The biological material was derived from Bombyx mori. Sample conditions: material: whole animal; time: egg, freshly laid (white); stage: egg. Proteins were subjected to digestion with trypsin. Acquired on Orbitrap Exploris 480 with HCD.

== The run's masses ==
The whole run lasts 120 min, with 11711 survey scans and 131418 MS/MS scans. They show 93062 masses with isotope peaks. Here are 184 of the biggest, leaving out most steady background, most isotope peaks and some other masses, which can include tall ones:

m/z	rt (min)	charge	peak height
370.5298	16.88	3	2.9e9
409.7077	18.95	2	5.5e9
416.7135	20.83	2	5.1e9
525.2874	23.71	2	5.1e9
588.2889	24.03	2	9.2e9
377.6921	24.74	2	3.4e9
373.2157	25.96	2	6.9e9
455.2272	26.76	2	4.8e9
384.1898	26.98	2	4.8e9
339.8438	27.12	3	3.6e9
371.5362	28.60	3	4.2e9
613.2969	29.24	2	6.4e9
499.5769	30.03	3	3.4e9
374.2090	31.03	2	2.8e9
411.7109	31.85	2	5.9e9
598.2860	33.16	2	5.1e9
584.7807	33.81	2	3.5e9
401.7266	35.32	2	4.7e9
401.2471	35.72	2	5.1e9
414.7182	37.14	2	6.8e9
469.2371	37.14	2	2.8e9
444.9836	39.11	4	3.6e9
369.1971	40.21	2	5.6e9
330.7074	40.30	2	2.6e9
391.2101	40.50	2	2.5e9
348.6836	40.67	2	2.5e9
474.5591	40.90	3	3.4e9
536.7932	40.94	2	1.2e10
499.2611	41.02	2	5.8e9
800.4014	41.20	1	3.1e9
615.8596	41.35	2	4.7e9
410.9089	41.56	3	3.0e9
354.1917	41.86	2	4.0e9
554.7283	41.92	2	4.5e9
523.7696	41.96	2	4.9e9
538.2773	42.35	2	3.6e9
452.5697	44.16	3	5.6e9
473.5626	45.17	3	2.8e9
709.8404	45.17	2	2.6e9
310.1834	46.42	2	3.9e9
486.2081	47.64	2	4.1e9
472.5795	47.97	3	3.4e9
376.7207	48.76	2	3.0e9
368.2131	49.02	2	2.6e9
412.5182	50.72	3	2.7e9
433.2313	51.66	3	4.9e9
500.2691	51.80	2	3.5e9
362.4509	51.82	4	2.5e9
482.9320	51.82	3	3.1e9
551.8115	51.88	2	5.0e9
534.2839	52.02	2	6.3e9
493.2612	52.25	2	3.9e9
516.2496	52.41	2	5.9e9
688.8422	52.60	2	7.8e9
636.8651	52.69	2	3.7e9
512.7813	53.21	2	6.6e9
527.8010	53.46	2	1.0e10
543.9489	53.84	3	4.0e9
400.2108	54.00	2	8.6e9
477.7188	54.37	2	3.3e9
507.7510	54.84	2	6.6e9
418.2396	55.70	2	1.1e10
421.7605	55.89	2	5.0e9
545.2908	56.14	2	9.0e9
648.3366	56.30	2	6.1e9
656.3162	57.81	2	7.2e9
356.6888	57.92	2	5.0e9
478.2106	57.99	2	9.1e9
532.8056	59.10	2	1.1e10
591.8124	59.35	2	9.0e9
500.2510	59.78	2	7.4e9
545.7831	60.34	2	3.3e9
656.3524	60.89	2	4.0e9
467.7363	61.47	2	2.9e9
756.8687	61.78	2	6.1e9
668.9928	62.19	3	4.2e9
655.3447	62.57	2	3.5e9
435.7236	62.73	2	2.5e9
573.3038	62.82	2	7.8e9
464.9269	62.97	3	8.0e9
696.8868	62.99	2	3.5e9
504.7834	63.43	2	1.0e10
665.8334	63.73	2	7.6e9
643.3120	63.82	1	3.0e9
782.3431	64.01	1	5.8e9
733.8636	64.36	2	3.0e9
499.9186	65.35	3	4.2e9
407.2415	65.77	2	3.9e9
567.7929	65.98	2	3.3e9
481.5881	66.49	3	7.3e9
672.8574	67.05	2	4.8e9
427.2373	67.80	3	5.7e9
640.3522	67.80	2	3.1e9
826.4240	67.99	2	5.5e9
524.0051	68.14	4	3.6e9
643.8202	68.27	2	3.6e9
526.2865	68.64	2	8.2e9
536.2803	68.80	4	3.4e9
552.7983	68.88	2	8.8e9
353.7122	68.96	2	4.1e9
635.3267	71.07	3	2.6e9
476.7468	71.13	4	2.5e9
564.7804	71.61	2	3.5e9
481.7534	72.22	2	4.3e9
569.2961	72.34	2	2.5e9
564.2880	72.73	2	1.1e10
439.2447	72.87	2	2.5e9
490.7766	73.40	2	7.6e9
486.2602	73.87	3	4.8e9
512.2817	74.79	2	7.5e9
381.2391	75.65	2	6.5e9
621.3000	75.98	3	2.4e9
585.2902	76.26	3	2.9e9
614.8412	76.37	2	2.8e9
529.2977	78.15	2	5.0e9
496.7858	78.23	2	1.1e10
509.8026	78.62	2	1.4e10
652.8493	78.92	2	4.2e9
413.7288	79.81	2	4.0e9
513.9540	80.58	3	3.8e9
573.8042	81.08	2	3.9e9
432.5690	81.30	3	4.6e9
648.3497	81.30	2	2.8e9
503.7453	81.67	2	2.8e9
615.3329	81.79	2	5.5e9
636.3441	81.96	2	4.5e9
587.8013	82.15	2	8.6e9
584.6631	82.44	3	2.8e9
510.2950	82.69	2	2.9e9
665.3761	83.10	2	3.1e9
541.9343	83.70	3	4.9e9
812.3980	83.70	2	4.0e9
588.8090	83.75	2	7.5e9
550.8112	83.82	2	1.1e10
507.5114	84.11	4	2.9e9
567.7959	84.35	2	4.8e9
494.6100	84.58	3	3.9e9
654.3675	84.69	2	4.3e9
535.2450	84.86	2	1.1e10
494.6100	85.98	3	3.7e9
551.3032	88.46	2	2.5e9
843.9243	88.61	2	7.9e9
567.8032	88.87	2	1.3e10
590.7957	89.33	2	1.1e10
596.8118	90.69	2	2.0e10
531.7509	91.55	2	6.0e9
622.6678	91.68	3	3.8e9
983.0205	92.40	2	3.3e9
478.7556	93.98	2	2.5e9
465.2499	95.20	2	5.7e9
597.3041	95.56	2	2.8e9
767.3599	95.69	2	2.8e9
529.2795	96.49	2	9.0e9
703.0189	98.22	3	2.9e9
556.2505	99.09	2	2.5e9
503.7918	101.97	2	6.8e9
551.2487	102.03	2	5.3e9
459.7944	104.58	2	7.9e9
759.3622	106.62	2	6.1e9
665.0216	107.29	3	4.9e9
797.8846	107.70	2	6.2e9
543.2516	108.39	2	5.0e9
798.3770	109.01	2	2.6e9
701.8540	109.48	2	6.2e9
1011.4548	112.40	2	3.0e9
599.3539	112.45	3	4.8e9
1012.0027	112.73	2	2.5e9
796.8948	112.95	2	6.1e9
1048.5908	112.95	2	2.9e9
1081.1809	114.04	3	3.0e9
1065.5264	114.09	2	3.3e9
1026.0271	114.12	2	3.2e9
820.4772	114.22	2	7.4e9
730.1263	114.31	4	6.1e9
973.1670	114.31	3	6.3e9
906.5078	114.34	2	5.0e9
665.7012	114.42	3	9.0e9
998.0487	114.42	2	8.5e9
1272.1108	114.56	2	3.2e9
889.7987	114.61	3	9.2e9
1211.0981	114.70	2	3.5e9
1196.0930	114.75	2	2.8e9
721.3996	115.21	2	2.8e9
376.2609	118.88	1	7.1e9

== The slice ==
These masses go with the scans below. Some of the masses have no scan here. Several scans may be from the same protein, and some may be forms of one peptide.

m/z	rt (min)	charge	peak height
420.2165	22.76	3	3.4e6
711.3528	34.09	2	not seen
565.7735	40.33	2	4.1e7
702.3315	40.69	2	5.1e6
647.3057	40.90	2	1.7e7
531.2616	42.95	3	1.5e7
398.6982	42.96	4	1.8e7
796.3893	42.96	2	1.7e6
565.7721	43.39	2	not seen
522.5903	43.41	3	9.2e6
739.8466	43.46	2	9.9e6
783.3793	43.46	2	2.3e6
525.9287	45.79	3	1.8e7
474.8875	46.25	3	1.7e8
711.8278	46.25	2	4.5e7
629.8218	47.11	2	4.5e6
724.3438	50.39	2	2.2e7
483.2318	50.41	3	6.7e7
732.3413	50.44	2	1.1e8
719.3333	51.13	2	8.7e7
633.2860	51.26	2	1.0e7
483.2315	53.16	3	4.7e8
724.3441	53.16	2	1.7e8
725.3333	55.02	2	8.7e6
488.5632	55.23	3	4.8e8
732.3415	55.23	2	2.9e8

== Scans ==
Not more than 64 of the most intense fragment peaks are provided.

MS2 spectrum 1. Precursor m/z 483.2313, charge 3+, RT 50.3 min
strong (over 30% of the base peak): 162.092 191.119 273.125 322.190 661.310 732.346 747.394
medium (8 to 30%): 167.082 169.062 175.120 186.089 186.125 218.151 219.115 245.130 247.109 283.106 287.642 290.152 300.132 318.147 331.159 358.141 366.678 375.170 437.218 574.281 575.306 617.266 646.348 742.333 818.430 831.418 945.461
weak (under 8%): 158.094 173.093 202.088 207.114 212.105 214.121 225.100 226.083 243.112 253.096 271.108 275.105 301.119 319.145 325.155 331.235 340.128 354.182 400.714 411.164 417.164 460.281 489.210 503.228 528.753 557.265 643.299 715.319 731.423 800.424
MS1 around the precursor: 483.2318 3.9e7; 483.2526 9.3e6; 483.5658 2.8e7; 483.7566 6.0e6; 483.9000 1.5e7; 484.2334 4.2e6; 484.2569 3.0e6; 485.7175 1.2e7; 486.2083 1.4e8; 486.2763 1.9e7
Fragment ions: 322.190 [y_2]; 732.346 [y_6]; 661.310 [y_5]; 290.152 [a_2]; 219.115 [y_3²⁺]; 186.089 [int. GQ]; 175.120 [y_1]; 437.218 [y_3]; 300.132 [int. GQN]; 186.125 [int. NV-CO]; 574.281 [y_4]; 945.461 [y_8]; 617.266 [b_5]; 831.418 [y_7]; 375.170 [b_3]; 287.642 [y_4²⁺]; 358.141 [b_3-NH3]; 318.147 [b_2]; 366.678 [y_6²⁺]; 331.159 [y_5²⁺]; 503.228 [b_4]; 253.096 [int. HD]; 301.119 [b_2-NH3]; 225.100 [int. SH]; 243.112 [int. QN]; 340.128 [int. SHD]; 557.265 [y_10-NH3²⁺]; 214.121 [int. NV]; 528.753 [y_9-NH3²⁺]; 411.164 [int. ASHD]; 715.319 [y_6-NH3]; 158.094 [y_1-NH3]; 643.299 [y_5-H2O]
Proposed sequence: [+26.0157]-QYGQNVASHDFR (fairly high)

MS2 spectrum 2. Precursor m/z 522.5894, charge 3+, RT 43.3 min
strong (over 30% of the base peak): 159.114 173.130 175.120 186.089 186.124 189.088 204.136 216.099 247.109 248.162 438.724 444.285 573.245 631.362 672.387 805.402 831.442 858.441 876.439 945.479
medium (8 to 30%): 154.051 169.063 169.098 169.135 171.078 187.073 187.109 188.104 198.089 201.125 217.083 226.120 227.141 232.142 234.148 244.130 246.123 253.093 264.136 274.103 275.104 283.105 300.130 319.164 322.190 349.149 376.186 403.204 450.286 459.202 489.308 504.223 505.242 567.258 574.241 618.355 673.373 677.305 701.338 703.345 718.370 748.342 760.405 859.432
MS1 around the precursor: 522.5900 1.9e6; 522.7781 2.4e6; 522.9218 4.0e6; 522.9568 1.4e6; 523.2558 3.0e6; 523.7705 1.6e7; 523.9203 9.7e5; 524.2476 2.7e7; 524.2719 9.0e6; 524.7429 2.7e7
Fragment ions: 876.439 [y_7]; 805.402 [y_6]; 573.245 [b_5-H2O]; 438.724 [y_7²⁺]; 450.286 [y_3]; 459.202 [b_4-H2O]; 264.136 [a_2]; 275.104 [b_2-NH3]; 403.204 [y_6²⁺]; 701.338 [y_5-NH3]; 349.149 [b_3]; 300.130 [int. GQN]; 718.370 [y_5]
Proposed sequence: QYGQNVASH[+15.9949]DFRK (low)

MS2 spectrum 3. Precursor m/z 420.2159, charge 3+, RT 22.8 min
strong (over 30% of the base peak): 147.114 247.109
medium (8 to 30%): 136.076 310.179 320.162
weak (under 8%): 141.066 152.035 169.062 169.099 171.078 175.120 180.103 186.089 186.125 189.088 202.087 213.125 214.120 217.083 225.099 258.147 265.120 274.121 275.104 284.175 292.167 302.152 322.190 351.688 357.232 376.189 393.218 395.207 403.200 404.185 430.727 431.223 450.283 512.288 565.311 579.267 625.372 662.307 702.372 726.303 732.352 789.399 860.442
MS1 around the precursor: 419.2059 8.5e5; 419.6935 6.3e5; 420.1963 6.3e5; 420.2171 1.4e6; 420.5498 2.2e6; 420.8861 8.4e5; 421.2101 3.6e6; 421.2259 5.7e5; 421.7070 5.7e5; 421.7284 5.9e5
Fragment ions: 147.114 [y_1]; 186.125 [int. NV-CO]; 169.062 [b_2-NH3]; 186.089 [b_2]; 860.442 [y_7]; 450.283 [y_3]; 258.147 [int. VAS]; 565.311 [y_4]; 214.120 [int. NV]; 789.399 [y_6]; 430.727 [y_7²⁺]; 395.207 [y_6²⁺]; 351.688 [y_5²⁺]; 702.372 [y_5]; 225.099 [int. SH]
Proposed sequence: GQNVASHDFRK (high)

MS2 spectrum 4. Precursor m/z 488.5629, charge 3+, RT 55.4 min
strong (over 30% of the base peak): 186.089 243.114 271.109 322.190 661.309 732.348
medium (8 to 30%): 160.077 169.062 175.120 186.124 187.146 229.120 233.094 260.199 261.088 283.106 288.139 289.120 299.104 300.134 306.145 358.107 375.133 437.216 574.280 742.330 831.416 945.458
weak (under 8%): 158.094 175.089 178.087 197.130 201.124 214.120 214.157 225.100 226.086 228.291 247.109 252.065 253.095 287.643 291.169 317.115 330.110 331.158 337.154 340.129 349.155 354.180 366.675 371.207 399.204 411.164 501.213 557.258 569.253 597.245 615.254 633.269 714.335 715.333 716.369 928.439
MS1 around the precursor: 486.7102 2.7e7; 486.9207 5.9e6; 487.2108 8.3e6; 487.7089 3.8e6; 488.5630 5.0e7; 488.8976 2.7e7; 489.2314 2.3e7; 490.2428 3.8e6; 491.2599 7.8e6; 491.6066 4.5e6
Relative to scan 1, this peptide measures about 15.99 Da heavier. The peaks in common include that scan's y_4, y_4²⁺, y_5, y_5²⁺, y_6, y_6²⁺, y_7 and y_8. Moved by the same mass: scan 1's b_5 to 633.269.
Fragment ions: 322.190 [y_2]; 732.348 [y_6]; 661.309 [y_5]; 186.089 [int. GQ]; 945.458 [y_8]; 175.120 [y_1]; 574.280 [y_4]; 186.124 [int. NV-CO]; 831.416 [y_7]; 300.134 [int. GQN]; 437.216 [y_3]; 306.145 [a_2]; 287.643 [y_4²⁺]; 214.120 [int. NV]; 615.254 [b_5-H2O]; 158.094 [y_1-NH3]; 253.095 [int. HD]; 331.158 [y_5²⁺]; 366.675 [y_6²⁺]; 557.258 [y_10-NH3²⁺]; 411.164 [int. ASHD]; 317.115 [b_2-NH3]; 928.439 [y_8-NH3]; 225.100 [int. SH]; 399.204 [int. GQNV]; 340.129 [int. SHD]; 349.155 [int. YGQ]; 633.269 [b_5]; 501.213 [b_4-H2O]
Proposed sequence: [+42.0106]-QYGQNVASHDFR (fairly high)

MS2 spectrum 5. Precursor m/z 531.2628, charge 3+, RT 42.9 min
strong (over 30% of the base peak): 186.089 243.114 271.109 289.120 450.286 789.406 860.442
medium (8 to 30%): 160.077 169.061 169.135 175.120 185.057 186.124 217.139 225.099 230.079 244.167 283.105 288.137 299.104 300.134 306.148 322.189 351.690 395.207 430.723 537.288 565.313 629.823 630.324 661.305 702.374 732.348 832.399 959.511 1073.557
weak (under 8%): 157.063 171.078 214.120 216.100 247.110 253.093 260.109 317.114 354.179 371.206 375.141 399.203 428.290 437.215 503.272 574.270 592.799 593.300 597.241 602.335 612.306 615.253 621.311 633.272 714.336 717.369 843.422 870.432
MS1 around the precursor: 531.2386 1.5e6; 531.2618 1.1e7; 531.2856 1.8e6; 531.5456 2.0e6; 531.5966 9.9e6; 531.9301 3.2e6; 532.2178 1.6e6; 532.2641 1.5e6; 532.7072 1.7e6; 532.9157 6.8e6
Against scan 4, this peptide measures about 128.10 Da heavier. Recurring here: scan 4's b_5. Moved by the same mass, divided by the ion's charge: scan 4's y_2 to 450.286 (y_3 here), y_3 to 565.313 (y_4 here), y_4 to 702.374 (y_5 here), y_4²⁺ to 351.690 (y_5²⁺ here), y_5 to 789.406 (y_6 here).
Fragment ions: 860.442 [y_7]; 450.286 [y_3]; 789.406 [y_6]; 630.324 [y_11²⁺ iso1]; 300.134 [int. GQN]; 565.313 [y_4]; 702.374 [y_5]; 629.823 [y_11²⁺]; 306.148 [a_2]; 1073.557 [y_9]; 430.723 [y_7²⁺]; 395.207 [y_6²⁺]; 959.511 [y_8]; 351.690 [y_5²⁺]; 537.288 [y_9²⁺]; 621.311 [y_11-NH3²⁺]; 317.114 [b_2-NH3]; 615.253 [b_5-H2O]; 593.300 [y_10-NH3²⁺ iso1]; 843.422 [y_7-NH3]; 714.336 [b_12-H2O²⁺]; 399.203 [int. GQNV]; 633.272 [b_5]; 592.799 [y_10-NH3²⁺]; 171.078 [b_1]
Proposed sequence: [+42.0106]-QYGQNVASHDFRK (fairly high)

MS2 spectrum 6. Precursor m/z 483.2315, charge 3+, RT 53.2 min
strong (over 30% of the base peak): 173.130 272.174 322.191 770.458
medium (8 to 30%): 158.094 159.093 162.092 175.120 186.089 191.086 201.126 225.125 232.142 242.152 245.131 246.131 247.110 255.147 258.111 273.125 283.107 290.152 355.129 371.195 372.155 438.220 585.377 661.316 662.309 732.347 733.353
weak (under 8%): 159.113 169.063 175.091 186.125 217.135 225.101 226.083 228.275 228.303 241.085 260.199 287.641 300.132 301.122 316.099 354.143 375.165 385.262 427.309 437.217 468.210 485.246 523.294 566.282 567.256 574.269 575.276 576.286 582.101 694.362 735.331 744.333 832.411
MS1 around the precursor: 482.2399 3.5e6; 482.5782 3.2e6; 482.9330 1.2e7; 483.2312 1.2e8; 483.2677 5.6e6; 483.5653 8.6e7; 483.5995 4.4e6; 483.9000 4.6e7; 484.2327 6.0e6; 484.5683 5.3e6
The same precursor as scan 1, but 3 min later. The peaks in common include that scan's b_3, y_1, y_2, y_3, y_4, y_4²⁺, y_5 and y_6.
Fragment ions: 322.191 [y_2]; 175.120 [y_1]; 290.152 [a_2]; 661.316 [y_5]; 732.347 [y_6]; 158.094 [y_1-NH3]; 287.641 [y_4²⁺]; 437.217 [y_3]; 300.132 [b_2-H2O]; 301.122 [b_2-NH3]; 375.165 [b_3]; 574.269 [y_4]
Proposed sequence: [+26.0157]-QYGQNVASHDFR (medium)

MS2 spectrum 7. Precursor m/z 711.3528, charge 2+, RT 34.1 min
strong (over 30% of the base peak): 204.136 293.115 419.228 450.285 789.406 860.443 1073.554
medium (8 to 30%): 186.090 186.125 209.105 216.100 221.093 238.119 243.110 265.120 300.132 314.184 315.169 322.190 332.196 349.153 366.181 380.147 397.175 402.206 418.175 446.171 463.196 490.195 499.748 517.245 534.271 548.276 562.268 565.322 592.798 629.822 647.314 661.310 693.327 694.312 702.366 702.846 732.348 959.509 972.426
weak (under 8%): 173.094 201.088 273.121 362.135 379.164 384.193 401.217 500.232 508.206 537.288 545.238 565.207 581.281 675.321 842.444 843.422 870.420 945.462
Compared with scan 3, the neutral mass is about 163.07 Da heavier. Recurring here: scan 3's y_3, y_5, y_6 and y_7. Moved by the same mass: scan 3's b_2 to 349.153 (b_3 here).
Fragment ions: 860.443 [y_7]; 450.285 [y_3]; 789.406 [y_6]; 1073.554 [y_9]; 959.509 [y_8]; 702.366 [y_5]; 349.153 [b_3]; 463.196 [b_4]; 702.846 [prec-NH3²⁺]; 629.822 [y_11²⁺]; 972.426 [b_9]; 562.268 [b_5]; 446.171 [b_4-NH3]; 186.090 [int. GQ]; 300.132 [int. GQN]; 243.110 [int. QN]; 534.271 [a_5]; 221.093 [b_2]; 592.798 [y_10-NH3²⁺]; 843.422 [y_7-NH3]; 545.238 [b_5-NH3]
Proposed sequence: YGQNVASHDFRK (high)

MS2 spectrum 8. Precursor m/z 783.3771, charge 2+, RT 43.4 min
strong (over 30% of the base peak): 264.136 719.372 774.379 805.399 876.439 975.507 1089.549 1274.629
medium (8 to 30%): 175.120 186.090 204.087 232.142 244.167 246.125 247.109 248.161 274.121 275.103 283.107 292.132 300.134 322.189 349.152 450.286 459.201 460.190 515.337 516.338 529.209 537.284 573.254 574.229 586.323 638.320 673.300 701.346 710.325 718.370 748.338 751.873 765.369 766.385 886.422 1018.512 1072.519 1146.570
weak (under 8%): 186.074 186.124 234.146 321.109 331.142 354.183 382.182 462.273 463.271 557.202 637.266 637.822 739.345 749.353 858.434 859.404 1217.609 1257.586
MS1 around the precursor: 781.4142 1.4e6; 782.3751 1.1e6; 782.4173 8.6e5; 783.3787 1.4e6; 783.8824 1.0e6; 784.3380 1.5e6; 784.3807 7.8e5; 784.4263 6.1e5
Fragment ions: 876.439 [y_7]; 1274.629 [y_11]; 264.136 [a_2]; 774.379 [prec-H2O²⁺]; 1089.549 [y_9]; 805.399 [y_6]; 975.507 [y_8]; 450.286 [y_3]; 574.229 [b_5-NH3]; 349.152 [b_3]; 673.300 [b_6-NH3]; 275.103 [b_2-NH3]; 701.346 [y_5-NH3]; 718.370 [y_5]; 459.201 [b_4-H2O]; 460.190 [b_4-NH3]; 186.090 [int. GQ]; 292.132 [b_2]; 710.325 [b_12²⁺]; 300.134 [int. GQN]; 274.121 [b_2-H2O]; 638.320 [y_11²⁺ iso1]; 1072.519 [y_9-NH3]; 1217.609 [y_10]; 637.822 [y_11²⁺]; 331.142 [b_3-H2O]; 858.434 [y_7-H2O]; 859.404 [y_7-NH3]
Proposed sequence: QYGQNVASH[+15.9949]DFRK (medium)

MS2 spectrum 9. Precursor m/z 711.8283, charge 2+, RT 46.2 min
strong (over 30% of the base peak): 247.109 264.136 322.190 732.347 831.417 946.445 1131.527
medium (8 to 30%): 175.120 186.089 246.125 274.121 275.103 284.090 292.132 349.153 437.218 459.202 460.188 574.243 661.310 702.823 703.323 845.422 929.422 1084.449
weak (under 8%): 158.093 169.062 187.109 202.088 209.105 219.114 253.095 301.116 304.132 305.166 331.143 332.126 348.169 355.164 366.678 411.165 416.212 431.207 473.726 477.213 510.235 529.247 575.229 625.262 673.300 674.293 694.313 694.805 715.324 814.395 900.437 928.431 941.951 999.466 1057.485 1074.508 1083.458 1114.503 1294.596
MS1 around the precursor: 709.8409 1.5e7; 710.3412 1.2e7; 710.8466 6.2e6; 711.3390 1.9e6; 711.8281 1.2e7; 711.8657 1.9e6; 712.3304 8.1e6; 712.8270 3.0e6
Against scan 1, this peptide measures about 25.03 Da lighter. Recurring here: scan 1's y_1, y_2, y_3, y_5, y_6, y_6²⁺ and y_7.
Fragment ions: 322.190 [y_2]; 732.347 [y_6]; 946.445 [y_8]; 831.417 [y_7]; 264.136 [a_2]; 1131.527 [y_10]; 661.310 [y_5]; 349.153 [b_3]; 275.103 [b_2-NH3]; 175.120 [y_1]; 186.089 [int. GQ]; 703.323 [prec-H2O²⁺ iso1]; 702.823 [prec-H2O²⁺]; 274.121 [b_2-H2O]; 437.218 [y_3]; 292.132 [b_2]; 459.202 [b_4-H2O]; 460.188 [b_4-NH3]; 1084.449 [b_10-NH3]; 929.422 [y_8-NH3]; 253.095 [int. HD]; 1074.508 [y_9]; 1083.458 [b_10-H2O]; 416.212 [y_7²⁺]; 331.143 [b_3-H2O]; 332.126 [b_3-NH3]; 366.678 [y_6²⁺]; 473.726 [y_8²⁺]; 1114.503 [y_10-NH3]; 477.213 [b_4]; 411.165 [int. ASHD]; 529.247 [y_9-NH3²⁺]; 928.431 [y_8-H2O]; 1294.596 [y_11]; 715.324 [y_6-NH3]; 1057.485 [y_9-NH3]; 158.093 [y_1-NH3]; 673.300 [b_6-H2O]; 305.166 [y_2-NH3]; 814.395 [y_7-NH3]; 301.116 [int. GQN[+0.9840]]
Proposed sequence: QYGQN[+0.9840]VASHDFR (high)

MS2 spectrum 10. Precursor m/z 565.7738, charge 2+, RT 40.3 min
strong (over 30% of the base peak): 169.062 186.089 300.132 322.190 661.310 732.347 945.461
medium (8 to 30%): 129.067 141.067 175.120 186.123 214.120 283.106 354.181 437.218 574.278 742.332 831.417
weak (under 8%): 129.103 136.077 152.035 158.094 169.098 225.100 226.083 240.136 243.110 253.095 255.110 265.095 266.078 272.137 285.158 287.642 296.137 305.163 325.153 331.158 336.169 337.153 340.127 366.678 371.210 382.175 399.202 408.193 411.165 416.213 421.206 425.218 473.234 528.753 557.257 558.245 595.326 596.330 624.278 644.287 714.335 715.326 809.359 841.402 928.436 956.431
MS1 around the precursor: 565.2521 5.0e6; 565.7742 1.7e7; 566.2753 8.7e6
Against scan 3, this peptide measures about 128.09 Da lighter. Recurring here: that scan's b_2. Moved by the same mass, divided by the ion's charge: that scan's y_3 to 322.190 (y_2 here), y_4 to 437.218 (y_3 here), y_5 to 574.278 (y_4 here), y_6 to 661.310 (y_5 here), y_6²⁺ to 331.158 (y_5²⁺ here).
Fragment ions: 732.347 [y_6]; 322.190 [y_2]; 186.089 [b_2]; 661.310 [y_5]; 945.461 [y_8]; 300.132 [b_3]; 169.062 [b_2-NH3]; 831.417 [y_7]; 186.123 [int. NV-CO]; 283.106 [b_3-NH3]; 175.120 [y_1]; 574.278 [y_4]; 437.218 [y_3]; 214.120 [int. NV]; 928.436 [y_8-NH3]; 371.210 [a_4]; 715.326 [y_6-NH3]; 411.165 [int. ASHD]; 158.094 [a_2]; 557.257 [prec-NH3²⁺]; 399.202 [b_4]; 225.100 [int. SH]; 340.127 [int. SHD]; 714.335 [y_6-H2O]; 253.095 [int. HD]; 366.678 [y_6²⁺]; 809.359 [b_8]; 644.287 [y_5-NH3]; 331.158 [y_5²⁺]; 528.753 [y_9-NH3²⁺]; 305.163 [y_2-NH3]; 473.234 [y_8²⁺]; 956.431 [b_9]; 272.137 [a_3]; 382.175 [b_4-NH3]; 285.158 [int. NVA]; 243.110 [int. QN]; 416.213 [y_7²⁺]; 296.137 [int. ASH]
Proposed sequence: GQNVASHDFR (high)

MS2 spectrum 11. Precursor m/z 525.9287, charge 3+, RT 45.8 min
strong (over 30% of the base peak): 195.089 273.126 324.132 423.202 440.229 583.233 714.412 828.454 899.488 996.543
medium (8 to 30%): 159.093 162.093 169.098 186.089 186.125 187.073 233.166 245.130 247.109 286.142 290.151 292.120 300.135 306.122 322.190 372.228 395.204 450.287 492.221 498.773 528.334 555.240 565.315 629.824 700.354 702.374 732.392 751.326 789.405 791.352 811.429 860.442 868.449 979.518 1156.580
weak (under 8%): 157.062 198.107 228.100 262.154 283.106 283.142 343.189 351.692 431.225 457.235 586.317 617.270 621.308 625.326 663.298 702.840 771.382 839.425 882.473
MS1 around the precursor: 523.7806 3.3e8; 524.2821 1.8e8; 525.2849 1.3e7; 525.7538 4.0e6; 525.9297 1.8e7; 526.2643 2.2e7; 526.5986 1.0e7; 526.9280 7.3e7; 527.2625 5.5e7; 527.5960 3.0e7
Relative to scan 1, this peptide measures about 128.09 Da heavier. Recurring here: that scan's b_5. Shifted by that mass, divided by the ion's charge: that scan's y_2 to 450.287 (y_3 here), y_3 to 565.315 (y_4 here), y_4 to 702.374 (y_5 here), y_4²⁺ to 351.692 (y_5²⁺ here), y_5 to 789.405 (y_6 here).
Fragment ions: 860.442 [y_7]; 450.287 [y_3]; 789.405 [y_6]; 395.204 [y_6²⁺]; 290.151 [a_2]; 555.240 [b_10-NH3²⁺]; 300.135 [b_2-H2O]; 565.315 [y_4]; 702.374 [y_5]; 629.824 [y_11²⁺]; 351.692 [y_5²⁺]; 702.840 [y_12-NH3²⁺]; 617.270 [b_5]; 621.308 [y_11-NH3²⁺]
Proposed sequence: [+26.0157]-QYGQNVASHDFRK (medium)

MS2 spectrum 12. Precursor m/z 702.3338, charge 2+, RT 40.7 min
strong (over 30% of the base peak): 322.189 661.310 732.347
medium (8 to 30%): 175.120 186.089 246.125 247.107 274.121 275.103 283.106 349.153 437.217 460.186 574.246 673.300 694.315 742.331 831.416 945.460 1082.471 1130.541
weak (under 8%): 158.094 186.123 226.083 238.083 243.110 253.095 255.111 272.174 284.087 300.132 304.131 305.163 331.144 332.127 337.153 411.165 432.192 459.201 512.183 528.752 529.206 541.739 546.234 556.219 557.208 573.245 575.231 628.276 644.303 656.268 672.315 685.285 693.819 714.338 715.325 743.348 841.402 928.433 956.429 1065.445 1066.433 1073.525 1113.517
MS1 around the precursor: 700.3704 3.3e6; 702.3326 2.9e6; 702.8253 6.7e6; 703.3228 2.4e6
Fragment ions: none made
Proposed sequence: unknown

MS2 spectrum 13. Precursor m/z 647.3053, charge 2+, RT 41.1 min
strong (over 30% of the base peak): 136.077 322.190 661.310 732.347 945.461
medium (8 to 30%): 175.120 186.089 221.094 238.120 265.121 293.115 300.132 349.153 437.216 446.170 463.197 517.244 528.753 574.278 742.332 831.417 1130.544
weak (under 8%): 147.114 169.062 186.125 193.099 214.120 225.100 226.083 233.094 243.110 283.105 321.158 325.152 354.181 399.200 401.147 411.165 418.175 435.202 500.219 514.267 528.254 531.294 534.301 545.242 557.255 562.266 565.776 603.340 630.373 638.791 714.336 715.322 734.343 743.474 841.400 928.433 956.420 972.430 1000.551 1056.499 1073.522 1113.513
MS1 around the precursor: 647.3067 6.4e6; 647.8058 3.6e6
Against scan 7, this peptide measures about 128.10 Da lighter. Recurring here: scan 7's b_2, b_3, b_4, b_5 and b_9. Moved by the same mass: scan 7's y_3 to 322.190 (y_2 here), y_5 to 574.278 (y_4 here), y_6 to 661.310 (y_5 here), y_7 to 732.347 (y_6 here), y_8 to 831.417 (y_7 here).
Fragment ions: 732.347 [y_6]; 322.190 [y_2]; 136.077 [imm(Y)]; 945.461 [y_8]; 661.310 [y_5]; 831.417 [y_7]; 175.120 [y_1]; 349.153 [b_3]; 574.278 [y_4]; 221.094 [b_2]; 463.197 [b_4]; 186.089 [int. GQ]; 1130.544 [y_10]; 300.132 [int. GQN]; 446.170 [b_4-NH3]; 437.216 [y_3]; 528.753 [y_9-NH3²⁺]; 243.110 [int. QN]; 928.433 [y_8-NH3]; 186.125 [int. NV-CO]; 562.266 [b_5]; 715.322 [y_6-NH3]; 972.430 [b_9]; 565.776 [y_10²⁺]; 193.099 [a_2]; 557.255 [y_4-NH3]; 1113.513 [y_10-NH3]; 225.100 [int. SH]; 214.120 [int. NV]; 435.202 [a_4]; 399.200 [int. GQNV]; 545.242 [b_5-NH3]; 714.336 [y_6-H2O]; 528.254 [y_9-H2O²⁺]; 1056.499 [y_9-NH3]; 411.165 [int. ASHD]; 321.158 [a_3]; 638.791 [prec-NH3²⁺]; 1073.522 [y_9]
Proposed sequence: YGQNVASHDFR (high)

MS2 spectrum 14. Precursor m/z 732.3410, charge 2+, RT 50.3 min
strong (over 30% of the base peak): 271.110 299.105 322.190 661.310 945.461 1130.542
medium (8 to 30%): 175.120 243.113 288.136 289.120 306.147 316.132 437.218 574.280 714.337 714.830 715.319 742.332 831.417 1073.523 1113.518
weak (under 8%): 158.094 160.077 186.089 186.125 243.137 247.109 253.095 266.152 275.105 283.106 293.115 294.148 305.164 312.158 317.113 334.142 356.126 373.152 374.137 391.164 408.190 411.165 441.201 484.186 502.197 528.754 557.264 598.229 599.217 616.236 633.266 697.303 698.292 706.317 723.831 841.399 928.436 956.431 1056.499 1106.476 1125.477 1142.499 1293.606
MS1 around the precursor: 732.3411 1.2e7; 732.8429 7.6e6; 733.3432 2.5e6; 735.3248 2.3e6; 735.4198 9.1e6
Fragment ions: 322.190 [y_2]; 1130.542 [y_10]; 945.461 [y_8]; 661.310 [y_5]; 831.417 [y_7]; 714.337 [y_6-H2O]; 306.147 [a_2]; 175.120 [y_1]; 715.319 [y_6-NH3]; 574.280 [y_4]; 316.132 [b_2-H2O]; 1113.518 [y_10-NH3]; 437.218 [y_3]; 243.113 [int. QN]; 1073.523 [y_9]; 317.113 [b_2-NH3]; 391.164 [b_3]; 1293.606 [y_11]; 616.236 [b_5-NH3]; 334.142 [b_2]; 373.152 [b_3-H2O]; 186.089 [int. GQ]; 928.436 [y_8-NH3]; 723.831 [prec-NH3²⁺]; 411.165 [int. ASHD]; 1056.499 [y_9-NH3]; 253.095 [int. HD]; 305.164 [y_2-NH3]; 374.137 [b_3-NH3]; 1142.499 [b_10]; 633.266 [b_5]; 557.264 [y_10-NH3²⁺]; 1125.477 [b_10-NH3]; 502.197 [b_4-NH3]; 528.754 [y_9-NH3²⁺]; 158.094 [y_1-NH3]
Proposed sequence: [+42.0106]-QYGQNVASHDFR (low)

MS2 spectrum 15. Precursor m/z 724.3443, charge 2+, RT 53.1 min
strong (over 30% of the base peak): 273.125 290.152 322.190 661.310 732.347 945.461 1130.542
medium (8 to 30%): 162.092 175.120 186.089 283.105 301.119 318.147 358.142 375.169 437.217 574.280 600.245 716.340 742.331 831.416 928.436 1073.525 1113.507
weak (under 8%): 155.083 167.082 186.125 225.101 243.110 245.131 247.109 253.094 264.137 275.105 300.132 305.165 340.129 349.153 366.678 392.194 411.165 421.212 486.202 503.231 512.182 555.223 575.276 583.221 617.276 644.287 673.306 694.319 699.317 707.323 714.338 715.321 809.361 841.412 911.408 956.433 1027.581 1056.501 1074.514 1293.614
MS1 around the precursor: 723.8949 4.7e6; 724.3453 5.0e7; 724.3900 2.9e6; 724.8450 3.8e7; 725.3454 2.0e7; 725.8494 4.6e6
Same neutral mass as scan 1, at another charge, but 3 min later. Recurring here: scan 1's y_2, y_3, y_4, y_5, y_6, y_6²⁺, y_7 and y_8.
Fragment ions: 322.190 [y_2]; 732.347 [y_6]; 1130.542 [y_10]; 290.152 [a_2]; 661.310 [y_5]; 945.461 [y_8]; 831.416 [y_7]; 318.147 [b_2]; 375.169 [b_3]; 358.142 [b_3-NH3]; 175.120 [y_1]; 574.280 [y_4]; 437.217 [y_3]; 186.089 [int. GQ]; 301.119 [b_2-NH3]; 600.245 [b_5-NH3]; 1113.507 [y_10-NH3]; 716.340 [b_6]; 928.436 [y_8-NH3]; 1073.525 [y_9]; 699.317 [b_6-NH3]; 715.321 [y_6-NH3]; 486.202 [b_4-NH3]; 349.153 [int. YGQ]; 300.132 [int. GQN]; 1056.501 [y_9-NH3]; 714.338 [y_6-H2O]; 253.094 [int. HD]; 243.110 [int. QN]; 305.165 [y_2-NH3]; 644.287 [y_5-NH3]; 617.276 [b_5]; 155.083 [b_1]; 503.231 [b_4]; 340.129 [int. SHD]; 366.678 [y_6²⁺]; 411.165 [int. ASHD]; 1293.614 [y_11]; 225.101 [int. SH]
Proposed sequence: [+26.0157]-QYGQNVASHDFR (fairly high)

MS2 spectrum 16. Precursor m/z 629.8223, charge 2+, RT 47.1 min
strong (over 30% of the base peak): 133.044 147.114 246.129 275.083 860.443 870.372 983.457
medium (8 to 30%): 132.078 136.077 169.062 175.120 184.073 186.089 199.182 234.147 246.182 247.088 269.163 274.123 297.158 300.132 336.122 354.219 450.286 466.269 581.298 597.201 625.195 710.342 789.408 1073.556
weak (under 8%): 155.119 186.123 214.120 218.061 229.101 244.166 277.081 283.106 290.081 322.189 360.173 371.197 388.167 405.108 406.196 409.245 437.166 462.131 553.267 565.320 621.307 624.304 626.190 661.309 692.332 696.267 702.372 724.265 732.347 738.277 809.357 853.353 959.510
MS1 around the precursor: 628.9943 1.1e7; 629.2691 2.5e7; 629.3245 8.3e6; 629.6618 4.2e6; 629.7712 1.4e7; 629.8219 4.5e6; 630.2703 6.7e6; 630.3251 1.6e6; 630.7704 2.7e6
Same neutral mass as scan 3, at another charge, but 24 min later. Recurring here: that scan's b_2, y_1, y_3, y_5, y_6 and y_7.
Fragment ions: 860.443 [y_7]; 147.114 [y_1]; 186.089 [b_2]; 300.132 [b_3]; 450.286 [y_3]; 789.408 [y_6]; 1073.556 [y_9]; 169.062 [b_2-NH3]; 283.106 [b_3-NH3]; 959.510 [y_8]; 702.372 [y_5]; 809.357 [b_8]; 621.307 [prec-NH3²⁺]
Proposed sequence: GQNVASHDFRK (high)

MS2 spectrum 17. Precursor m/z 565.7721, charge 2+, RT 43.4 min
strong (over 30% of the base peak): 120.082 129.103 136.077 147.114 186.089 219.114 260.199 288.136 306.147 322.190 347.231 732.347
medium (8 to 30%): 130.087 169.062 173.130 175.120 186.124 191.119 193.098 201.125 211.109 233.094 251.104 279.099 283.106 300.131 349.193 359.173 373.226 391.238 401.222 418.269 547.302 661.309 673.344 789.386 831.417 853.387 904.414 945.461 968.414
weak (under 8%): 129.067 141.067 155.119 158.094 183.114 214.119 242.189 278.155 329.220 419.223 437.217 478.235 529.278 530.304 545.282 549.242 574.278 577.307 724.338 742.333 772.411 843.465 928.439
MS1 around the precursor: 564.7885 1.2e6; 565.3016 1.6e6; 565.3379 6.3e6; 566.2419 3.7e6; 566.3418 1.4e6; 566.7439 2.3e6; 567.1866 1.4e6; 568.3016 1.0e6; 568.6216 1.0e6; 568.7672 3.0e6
Same precursor as scan 10, but 3 min later. Shared peaks include that scan's y_1, y_2, y_3, y_4, y_5, y_6, y_7 and y_8.
Fragment ions: 732.347 [y_6]; 322.190 [y_2]; 120.082 [imm(F)]; 186.089 [b_2]; 945.461 [y_8]; 661.309 [y_5]; 175.120 [y_1]; 300.131 [b_3]; 169.062 [b_2-NH3]; 831.417 [y_7]; 283.106 [b_3-NH3]; 574.278 [y_4]; 158.094 [a_2]; 928.439 [y_8-NH3]; 437.217 [y_3]
Proposed sequence: GQNVASHDFR (high)

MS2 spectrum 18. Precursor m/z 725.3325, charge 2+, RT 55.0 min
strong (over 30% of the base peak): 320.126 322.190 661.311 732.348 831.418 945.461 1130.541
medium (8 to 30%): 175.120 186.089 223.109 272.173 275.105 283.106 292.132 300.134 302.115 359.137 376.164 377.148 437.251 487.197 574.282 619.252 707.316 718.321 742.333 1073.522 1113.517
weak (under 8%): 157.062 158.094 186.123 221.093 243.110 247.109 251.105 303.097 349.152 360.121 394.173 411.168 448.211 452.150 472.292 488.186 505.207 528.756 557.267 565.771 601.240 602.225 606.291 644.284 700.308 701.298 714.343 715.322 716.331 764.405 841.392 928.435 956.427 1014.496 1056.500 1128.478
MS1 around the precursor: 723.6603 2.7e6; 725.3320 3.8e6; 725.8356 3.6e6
Compared with scan 15, the neutral mass is about 1.98 Da heavier. Shared peaks include that scan's y_2, y_4, y_5, y_6, y_7, y_8, y_9 and y_10. Moved by the same mass: that scan's b_1 to 157.062, b_2 to 320.126, b_3 to 377.148, b_4 to 505.207, b_5 to 619.252.
Fragment ions: 322.190 [y_2]; 732.348 [y_6]; 945.461 [y_8]; 661.311 [y_5]; 320.126 [b_2]; 1130.541 [y_10]; 831.418 [y_7]; 175.120 [y_1]; 377.148 [b_3]; 574.282 [y_4]; 718.321 [b_6]; 619.252 [b_5]; 1073.522 [y_9]; 1113.517 [y_10-NH3]; 487.197 [b_4-H2O]; 186.089 [int. GQ]; 292.132 [a_2]; 302.115 [b_2-H2O]; 359.137 [b_3-H2O]; 300.134 [int. GQN]; 601.240 [b_5-H2O]; 505.207 [b_4]; 1056.500 [y_9-NH3]; 349.152 [a_3]; 928.435 [y_8-NH3]; 1128.478 [b_10]; 716.331 [prec-H2O²⁺]; 602.225 [b_5-NH3]; 243.110 [int. QN]; 360.121 [b_3-NH3]; 557.267 [y_10-NH3²⁺]; 715.322 [y_6-NH3]; 157.062 [b_1]; 303.097 [b_2-NH3]; 158.094 [y_1-NH3]; 565.771 [y_10²⁺]; 488.186 [b_4-NH3]; 644.284 [y_5-NH3]; 221.093 [int. YG]; 714.343 [y_6-H2O]; 701.298 [b_6-NH3]; 700.308 [b_6-H2O]; 528.756 [y_9-NH3²⁺]; 411.168 [int. ASHD]
Proposed sequence: [+27.9949]-QYGQNVASHDFR (medium)

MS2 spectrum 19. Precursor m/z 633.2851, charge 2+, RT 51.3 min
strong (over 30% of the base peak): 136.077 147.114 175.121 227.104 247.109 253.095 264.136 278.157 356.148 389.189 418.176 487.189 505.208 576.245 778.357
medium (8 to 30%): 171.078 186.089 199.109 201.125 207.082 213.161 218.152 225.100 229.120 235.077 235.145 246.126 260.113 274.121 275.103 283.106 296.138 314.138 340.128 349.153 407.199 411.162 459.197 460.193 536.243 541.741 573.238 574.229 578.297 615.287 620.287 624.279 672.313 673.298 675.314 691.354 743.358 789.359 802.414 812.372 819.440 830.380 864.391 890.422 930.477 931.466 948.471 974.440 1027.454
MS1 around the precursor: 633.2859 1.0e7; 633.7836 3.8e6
Compared with scan 9, this peptide measures about 157.09 Da lighter. Shared peaks include that scan's b_3. Shifted by that mass: that scan's y_8 to 789.359 (y_7 here), y_10 to 974.440 (y_9 here).
Fragment ions: 136.077 [imm(Y)]; 264.136 [a_2]; 418.176 [y_3]; 576.245 [y_5]; 505.208 [y_4]; 275.103 [b_2-NH3]; 974.440 [y_9]; 349.153 [b_3]; 624.279 [prec-H2O²⁺]; 789.359 [y_7]; 340.128 [int. SHD]; 830.380 [b_8-H2O]; 675.314 [y_6]; 743.358 [b_7-H2O]; 574.229 [b_5-NH3]; 296.138 [int. ASH]; 673.298 [b_6-NH3]; 541.741 [b_10-H2O²⁺]; 672.313 [b_6-H2O]; 274.121 [b_2-H2O]
Proposed sequence: QYGQNVASHDF (high)

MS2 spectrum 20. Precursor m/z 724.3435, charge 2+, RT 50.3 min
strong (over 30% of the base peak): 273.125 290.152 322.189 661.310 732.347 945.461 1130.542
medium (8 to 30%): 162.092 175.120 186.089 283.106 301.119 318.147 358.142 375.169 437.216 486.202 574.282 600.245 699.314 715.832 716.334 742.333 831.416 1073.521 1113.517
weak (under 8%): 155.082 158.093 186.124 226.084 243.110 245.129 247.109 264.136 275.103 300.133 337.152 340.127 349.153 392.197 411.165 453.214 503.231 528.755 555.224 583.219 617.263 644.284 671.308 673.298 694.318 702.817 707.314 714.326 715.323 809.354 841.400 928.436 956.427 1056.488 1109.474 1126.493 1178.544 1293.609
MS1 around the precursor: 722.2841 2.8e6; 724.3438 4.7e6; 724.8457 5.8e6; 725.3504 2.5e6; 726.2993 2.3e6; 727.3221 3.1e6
The same neutral mass as scan 1, in a different charge state and at about the same time. Recurring here: that scan's y_1, y_2, y_3, y_4, y_5, y_6, y_7 and y_8.
Fragment ions: 322.189 [y_2]; 732.347 [y_6]; 1130.542 [y_10]; 290.152 [a_2]; 945.461 [y_8]; 661.310 [y_5]; 831.416 [y_7]; 318.147 [b_2]; 375.169 [b_3]; 175.120 [y_1]; 574.282 [y_4]; 1113.517 [y_10-NH3]; 358.142 [b_3-NH3]; 437.216 [y_3]; 699.314 [b_6-NH3]; 716.334 [b_6]; 715.832 [prec-NH3²⁺]; 600.245 [b_5-NH3]; 301.119 [b_2-NH3]; 1073.521 [y_9]; 186.089 [int. GQ]; 486.202 [b_4-NH3]; 928.436 [y_8-NH3]; 715.323 [y_6-NH3]; 1056.488 [y_9-NH3]; 300.133 [b_2-H2O]; 1109.474 [b_10-NH3]; 349.153 [int. YGQ]; 243.110 [int. QN]; 503.231 [b_4]; 1126.493 [b_10]; 411.165 [int. ASHD]; 1293.609 [y_11]; 158.093 [y_1-NH3]; 528.755 [y_9-NH3²⁺]; 155.082 [b_1]; 340.127 [int. SHD]; 644.284 [y_5-NH3]
Proposed sequence: [+26.0157]-QYGQNVASHDFR (medium)

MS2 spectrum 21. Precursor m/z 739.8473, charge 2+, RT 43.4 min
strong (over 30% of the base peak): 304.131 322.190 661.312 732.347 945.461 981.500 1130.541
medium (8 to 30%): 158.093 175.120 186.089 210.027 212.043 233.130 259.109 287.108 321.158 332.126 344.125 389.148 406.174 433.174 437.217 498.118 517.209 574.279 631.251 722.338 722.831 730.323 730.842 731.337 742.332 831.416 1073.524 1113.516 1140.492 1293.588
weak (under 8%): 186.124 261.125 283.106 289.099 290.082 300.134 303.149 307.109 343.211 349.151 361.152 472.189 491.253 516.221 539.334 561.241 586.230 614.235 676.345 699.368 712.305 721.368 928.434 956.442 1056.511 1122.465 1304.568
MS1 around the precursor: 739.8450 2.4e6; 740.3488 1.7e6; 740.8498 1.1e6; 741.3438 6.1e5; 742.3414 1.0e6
Fragment ions: 322.190 [y_2]; 732.347 [y_6]; 1130.541 [y_10]; 945.461 [y_8]; 661.312 [y_5]; 332.126 [b_2-NH3]; 175.120 [y_1]; 831.416 [y_7]; 389.148 [b_3-NH3]; 731.337 [prec-NH3²⁺]; 321.158 [a_2]; 730.842 [prec-H2O²⁺]; 158.093 [a_1]; 574.279 [y_4]; 437.217 [y_3]; 1073.524 [y_9]; 730.323 [b_6-NH3]; 631.251 [b_5-NH3]; 406.174 [b_3]; 1113.516 [y_10-NH3]; 517.209 [b_4-NH3]; 186.089 [b_1]; 928.434 [y_8-NH3]; 349.151 [b_2]; 516.221 [b_4-H2O]; 1304.568 [b_11]; 300.134 [int. GQN]
Proposed sequence: [+57.0215]-QYGQNVASHDFR (very low)

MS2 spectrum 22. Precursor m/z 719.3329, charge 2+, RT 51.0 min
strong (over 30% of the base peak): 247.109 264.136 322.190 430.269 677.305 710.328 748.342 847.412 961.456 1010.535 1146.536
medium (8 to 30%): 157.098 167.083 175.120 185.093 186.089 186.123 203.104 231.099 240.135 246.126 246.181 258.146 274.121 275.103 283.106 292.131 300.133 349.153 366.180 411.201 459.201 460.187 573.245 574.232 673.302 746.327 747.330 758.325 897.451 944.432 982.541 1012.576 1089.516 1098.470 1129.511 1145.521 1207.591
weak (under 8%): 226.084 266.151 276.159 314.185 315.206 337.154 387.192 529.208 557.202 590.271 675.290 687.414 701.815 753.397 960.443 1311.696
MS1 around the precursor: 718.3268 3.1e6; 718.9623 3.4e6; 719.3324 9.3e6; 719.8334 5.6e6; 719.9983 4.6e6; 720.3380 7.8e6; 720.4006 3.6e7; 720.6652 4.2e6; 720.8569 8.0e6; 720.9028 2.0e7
Against scan 9, this peptide measures about 15.01 Da heavier. Recurring here: scan 9's b_2, b_3, y_1 and y_2. Moved by the same mass: scan 9's y_8 to 961.456, y_9 to 1089.516, y_10 to 1146.536.
Fragment ions: 748.342 [y_6]; 322.190 [y_2]; 1146.536 [y_10]; 961.456 [y_8]; 264.136 [a_2]; 677.305 [y_5]; 847.412 [y_7]; 710.328 [prec-H2O²⁺]; 186.089 [int. GQ]; 349.153 [b_3]; 275.103 [b_2-NH3]; 175.120 [y_1]; 274.121 [b_2-H2O]; 574.232 [b_5-NH3]; 673.302 [b_6-NH3]; 258.146 [int. VAS]; 292.131 [b_2]; 573.245 [b_5-H2O]; 1098.470 [b_10-H2O]; 460.187 [b_4-NH3]; 1089.516 [y_9]; 459.201 [b_4-H2O]; 411.201 [int. VASH[+15.9949]]; 240.135 [int. VAS-H2O]; 300.133 [int. GQN]; 944.432 [y_8-NH3]; 1129.511 [y_10-NH3]; 590.271 [y_4]
Proposed sequence: QYGQNVASH[+15.9949]DFR (medium)

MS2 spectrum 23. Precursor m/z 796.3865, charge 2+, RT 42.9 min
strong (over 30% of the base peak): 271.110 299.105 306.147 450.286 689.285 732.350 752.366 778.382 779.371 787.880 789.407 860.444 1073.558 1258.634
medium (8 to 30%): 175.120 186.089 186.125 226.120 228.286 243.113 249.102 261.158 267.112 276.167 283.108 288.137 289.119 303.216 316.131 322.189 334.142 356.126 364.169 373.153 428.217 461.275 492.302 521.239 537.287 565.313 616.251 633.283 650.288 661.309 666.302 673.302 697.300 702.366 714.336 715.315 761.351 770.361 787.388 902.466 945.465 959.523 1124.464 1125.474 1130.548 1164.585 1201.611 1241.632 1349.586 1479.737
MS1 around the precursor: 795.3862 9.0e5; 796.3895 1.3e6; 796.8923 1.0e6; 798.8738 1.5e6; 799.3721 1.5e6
The same neutral mass and time as scan 5, whose y_3, y_4, y_5, y_6, y_7, y_8, y_9 and y_9²⁺ are here too. So it is probably the same peptide, although on its own this scan gives no match.
Fragment ions: none made
Proposed sequence: no reliable match

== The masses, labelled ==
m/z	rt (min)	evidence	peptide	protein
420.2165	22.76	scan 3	GQNVASHDFRK	Egg-specific protein (Q17219)
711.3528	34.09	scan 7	YGQNVASHDFRK	Egg-specific protein (Q17219)
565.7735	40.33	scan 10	GQNVASHDFR	Egg-specific protein (Q17219)
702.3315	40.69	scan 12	not assigned	-
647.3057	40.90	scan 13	YGQNVASHDFR	Egg-specific protein (Q17219)
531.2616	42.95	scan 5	[+42.0106]-QYGQNVASHDFRK	Egg-specific protein (Q17219)
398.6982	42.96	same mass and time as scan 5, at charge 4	[+42.0106]-QYGQNVASHDFRK	Egg-specific protein (Q17219)
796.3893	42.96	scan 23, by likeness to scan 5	[+42.0106]-QYGQNVASHDFRK	Egg-specific protein (Q17219)
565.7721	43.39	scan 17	GQNVASHDFR	Egg-specific protein (Q17219)
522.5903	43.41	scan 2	QYGQNVASH[+15.9949]DFRK (only a guess)	Egg-specific protein (Q17219), if the peptide is right
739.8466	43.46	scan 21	[+57.0215]-QYGQNVASHDFR (only a guess)	Egg-specific protein (Q17219), if the peptide is right
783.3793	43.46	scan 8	QYGQNVASH[+15.9949]DFRK (uncertain)	Egg-specific protein (Q17219), if the peptide is right
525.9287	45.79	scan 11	[+26.0157]-QYGQNVASHDFRK (uncertain)	Egg-specific protein (Q17219), if the peptide is right
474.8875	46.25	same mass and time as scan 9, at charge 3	QYGQN[+0.9840]VASHDFR	Egg-specific protein (Q17219)
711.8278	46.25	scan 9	QYGQN[+0.9840]VASHDFR	Egg-specific protein (Q17219)
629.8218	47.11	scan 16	GQNVASHDFRK	Egg-specific protein (Q17219)
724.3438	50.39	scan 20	[+26.0157]-QYGQNVASHDFR (uncertain)	Egg-specific protein (Q17219), if the peptide is right
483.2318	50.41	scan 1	[+26.0157]-QYGQNVASHDFR	Egg-specific protein (Q17219)
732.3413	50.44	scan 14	[+42.0106]-QYGQNVASHDFR (only a guess)	Egg-specific protein (Q17219), if the peptide is right
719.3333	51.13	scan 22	QYGQNVASH[+15.9949]DFR (uncertain)	Egg-specific protein (Q17219), if the peptide is right
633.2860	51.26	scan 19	QYGQNVASHDF	Egg-specific protein (Q17219)
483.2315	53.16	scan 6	[+26.0157]-QYGQNVASHDFR (uncertain)	Egg-specific protein (Q17219), if the peptide is right
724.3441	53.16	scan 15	[+26.0157]-QYGQNVASHDFR	Egg-specific protein (Q17219)
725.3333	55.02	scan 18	[+27.9949]-QYGQNVASHDFR (uncertain)	Egg-specific protein (Q17219), if the peptide is right
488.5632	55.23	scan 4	[+42.0106]-QYGQNVASHDFR	Egg-specific protein (Q17219)
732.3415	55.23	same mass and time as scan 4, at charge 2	[+42.0106]-QYGQNVASHDFR	Egg-specific protein (Q17219)

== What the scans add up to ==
- Scans 1, 3, 4, 5, 7, 9, 10, 13, 15, 16, 17 and 19: 7 peptides of Egg-specific protein (693022, Q17219). These scans cover residues 453-465 of its 559 residues. Scans 2, 6, 8, 11, 14, 18, 20, 21 and 22 may belong here too.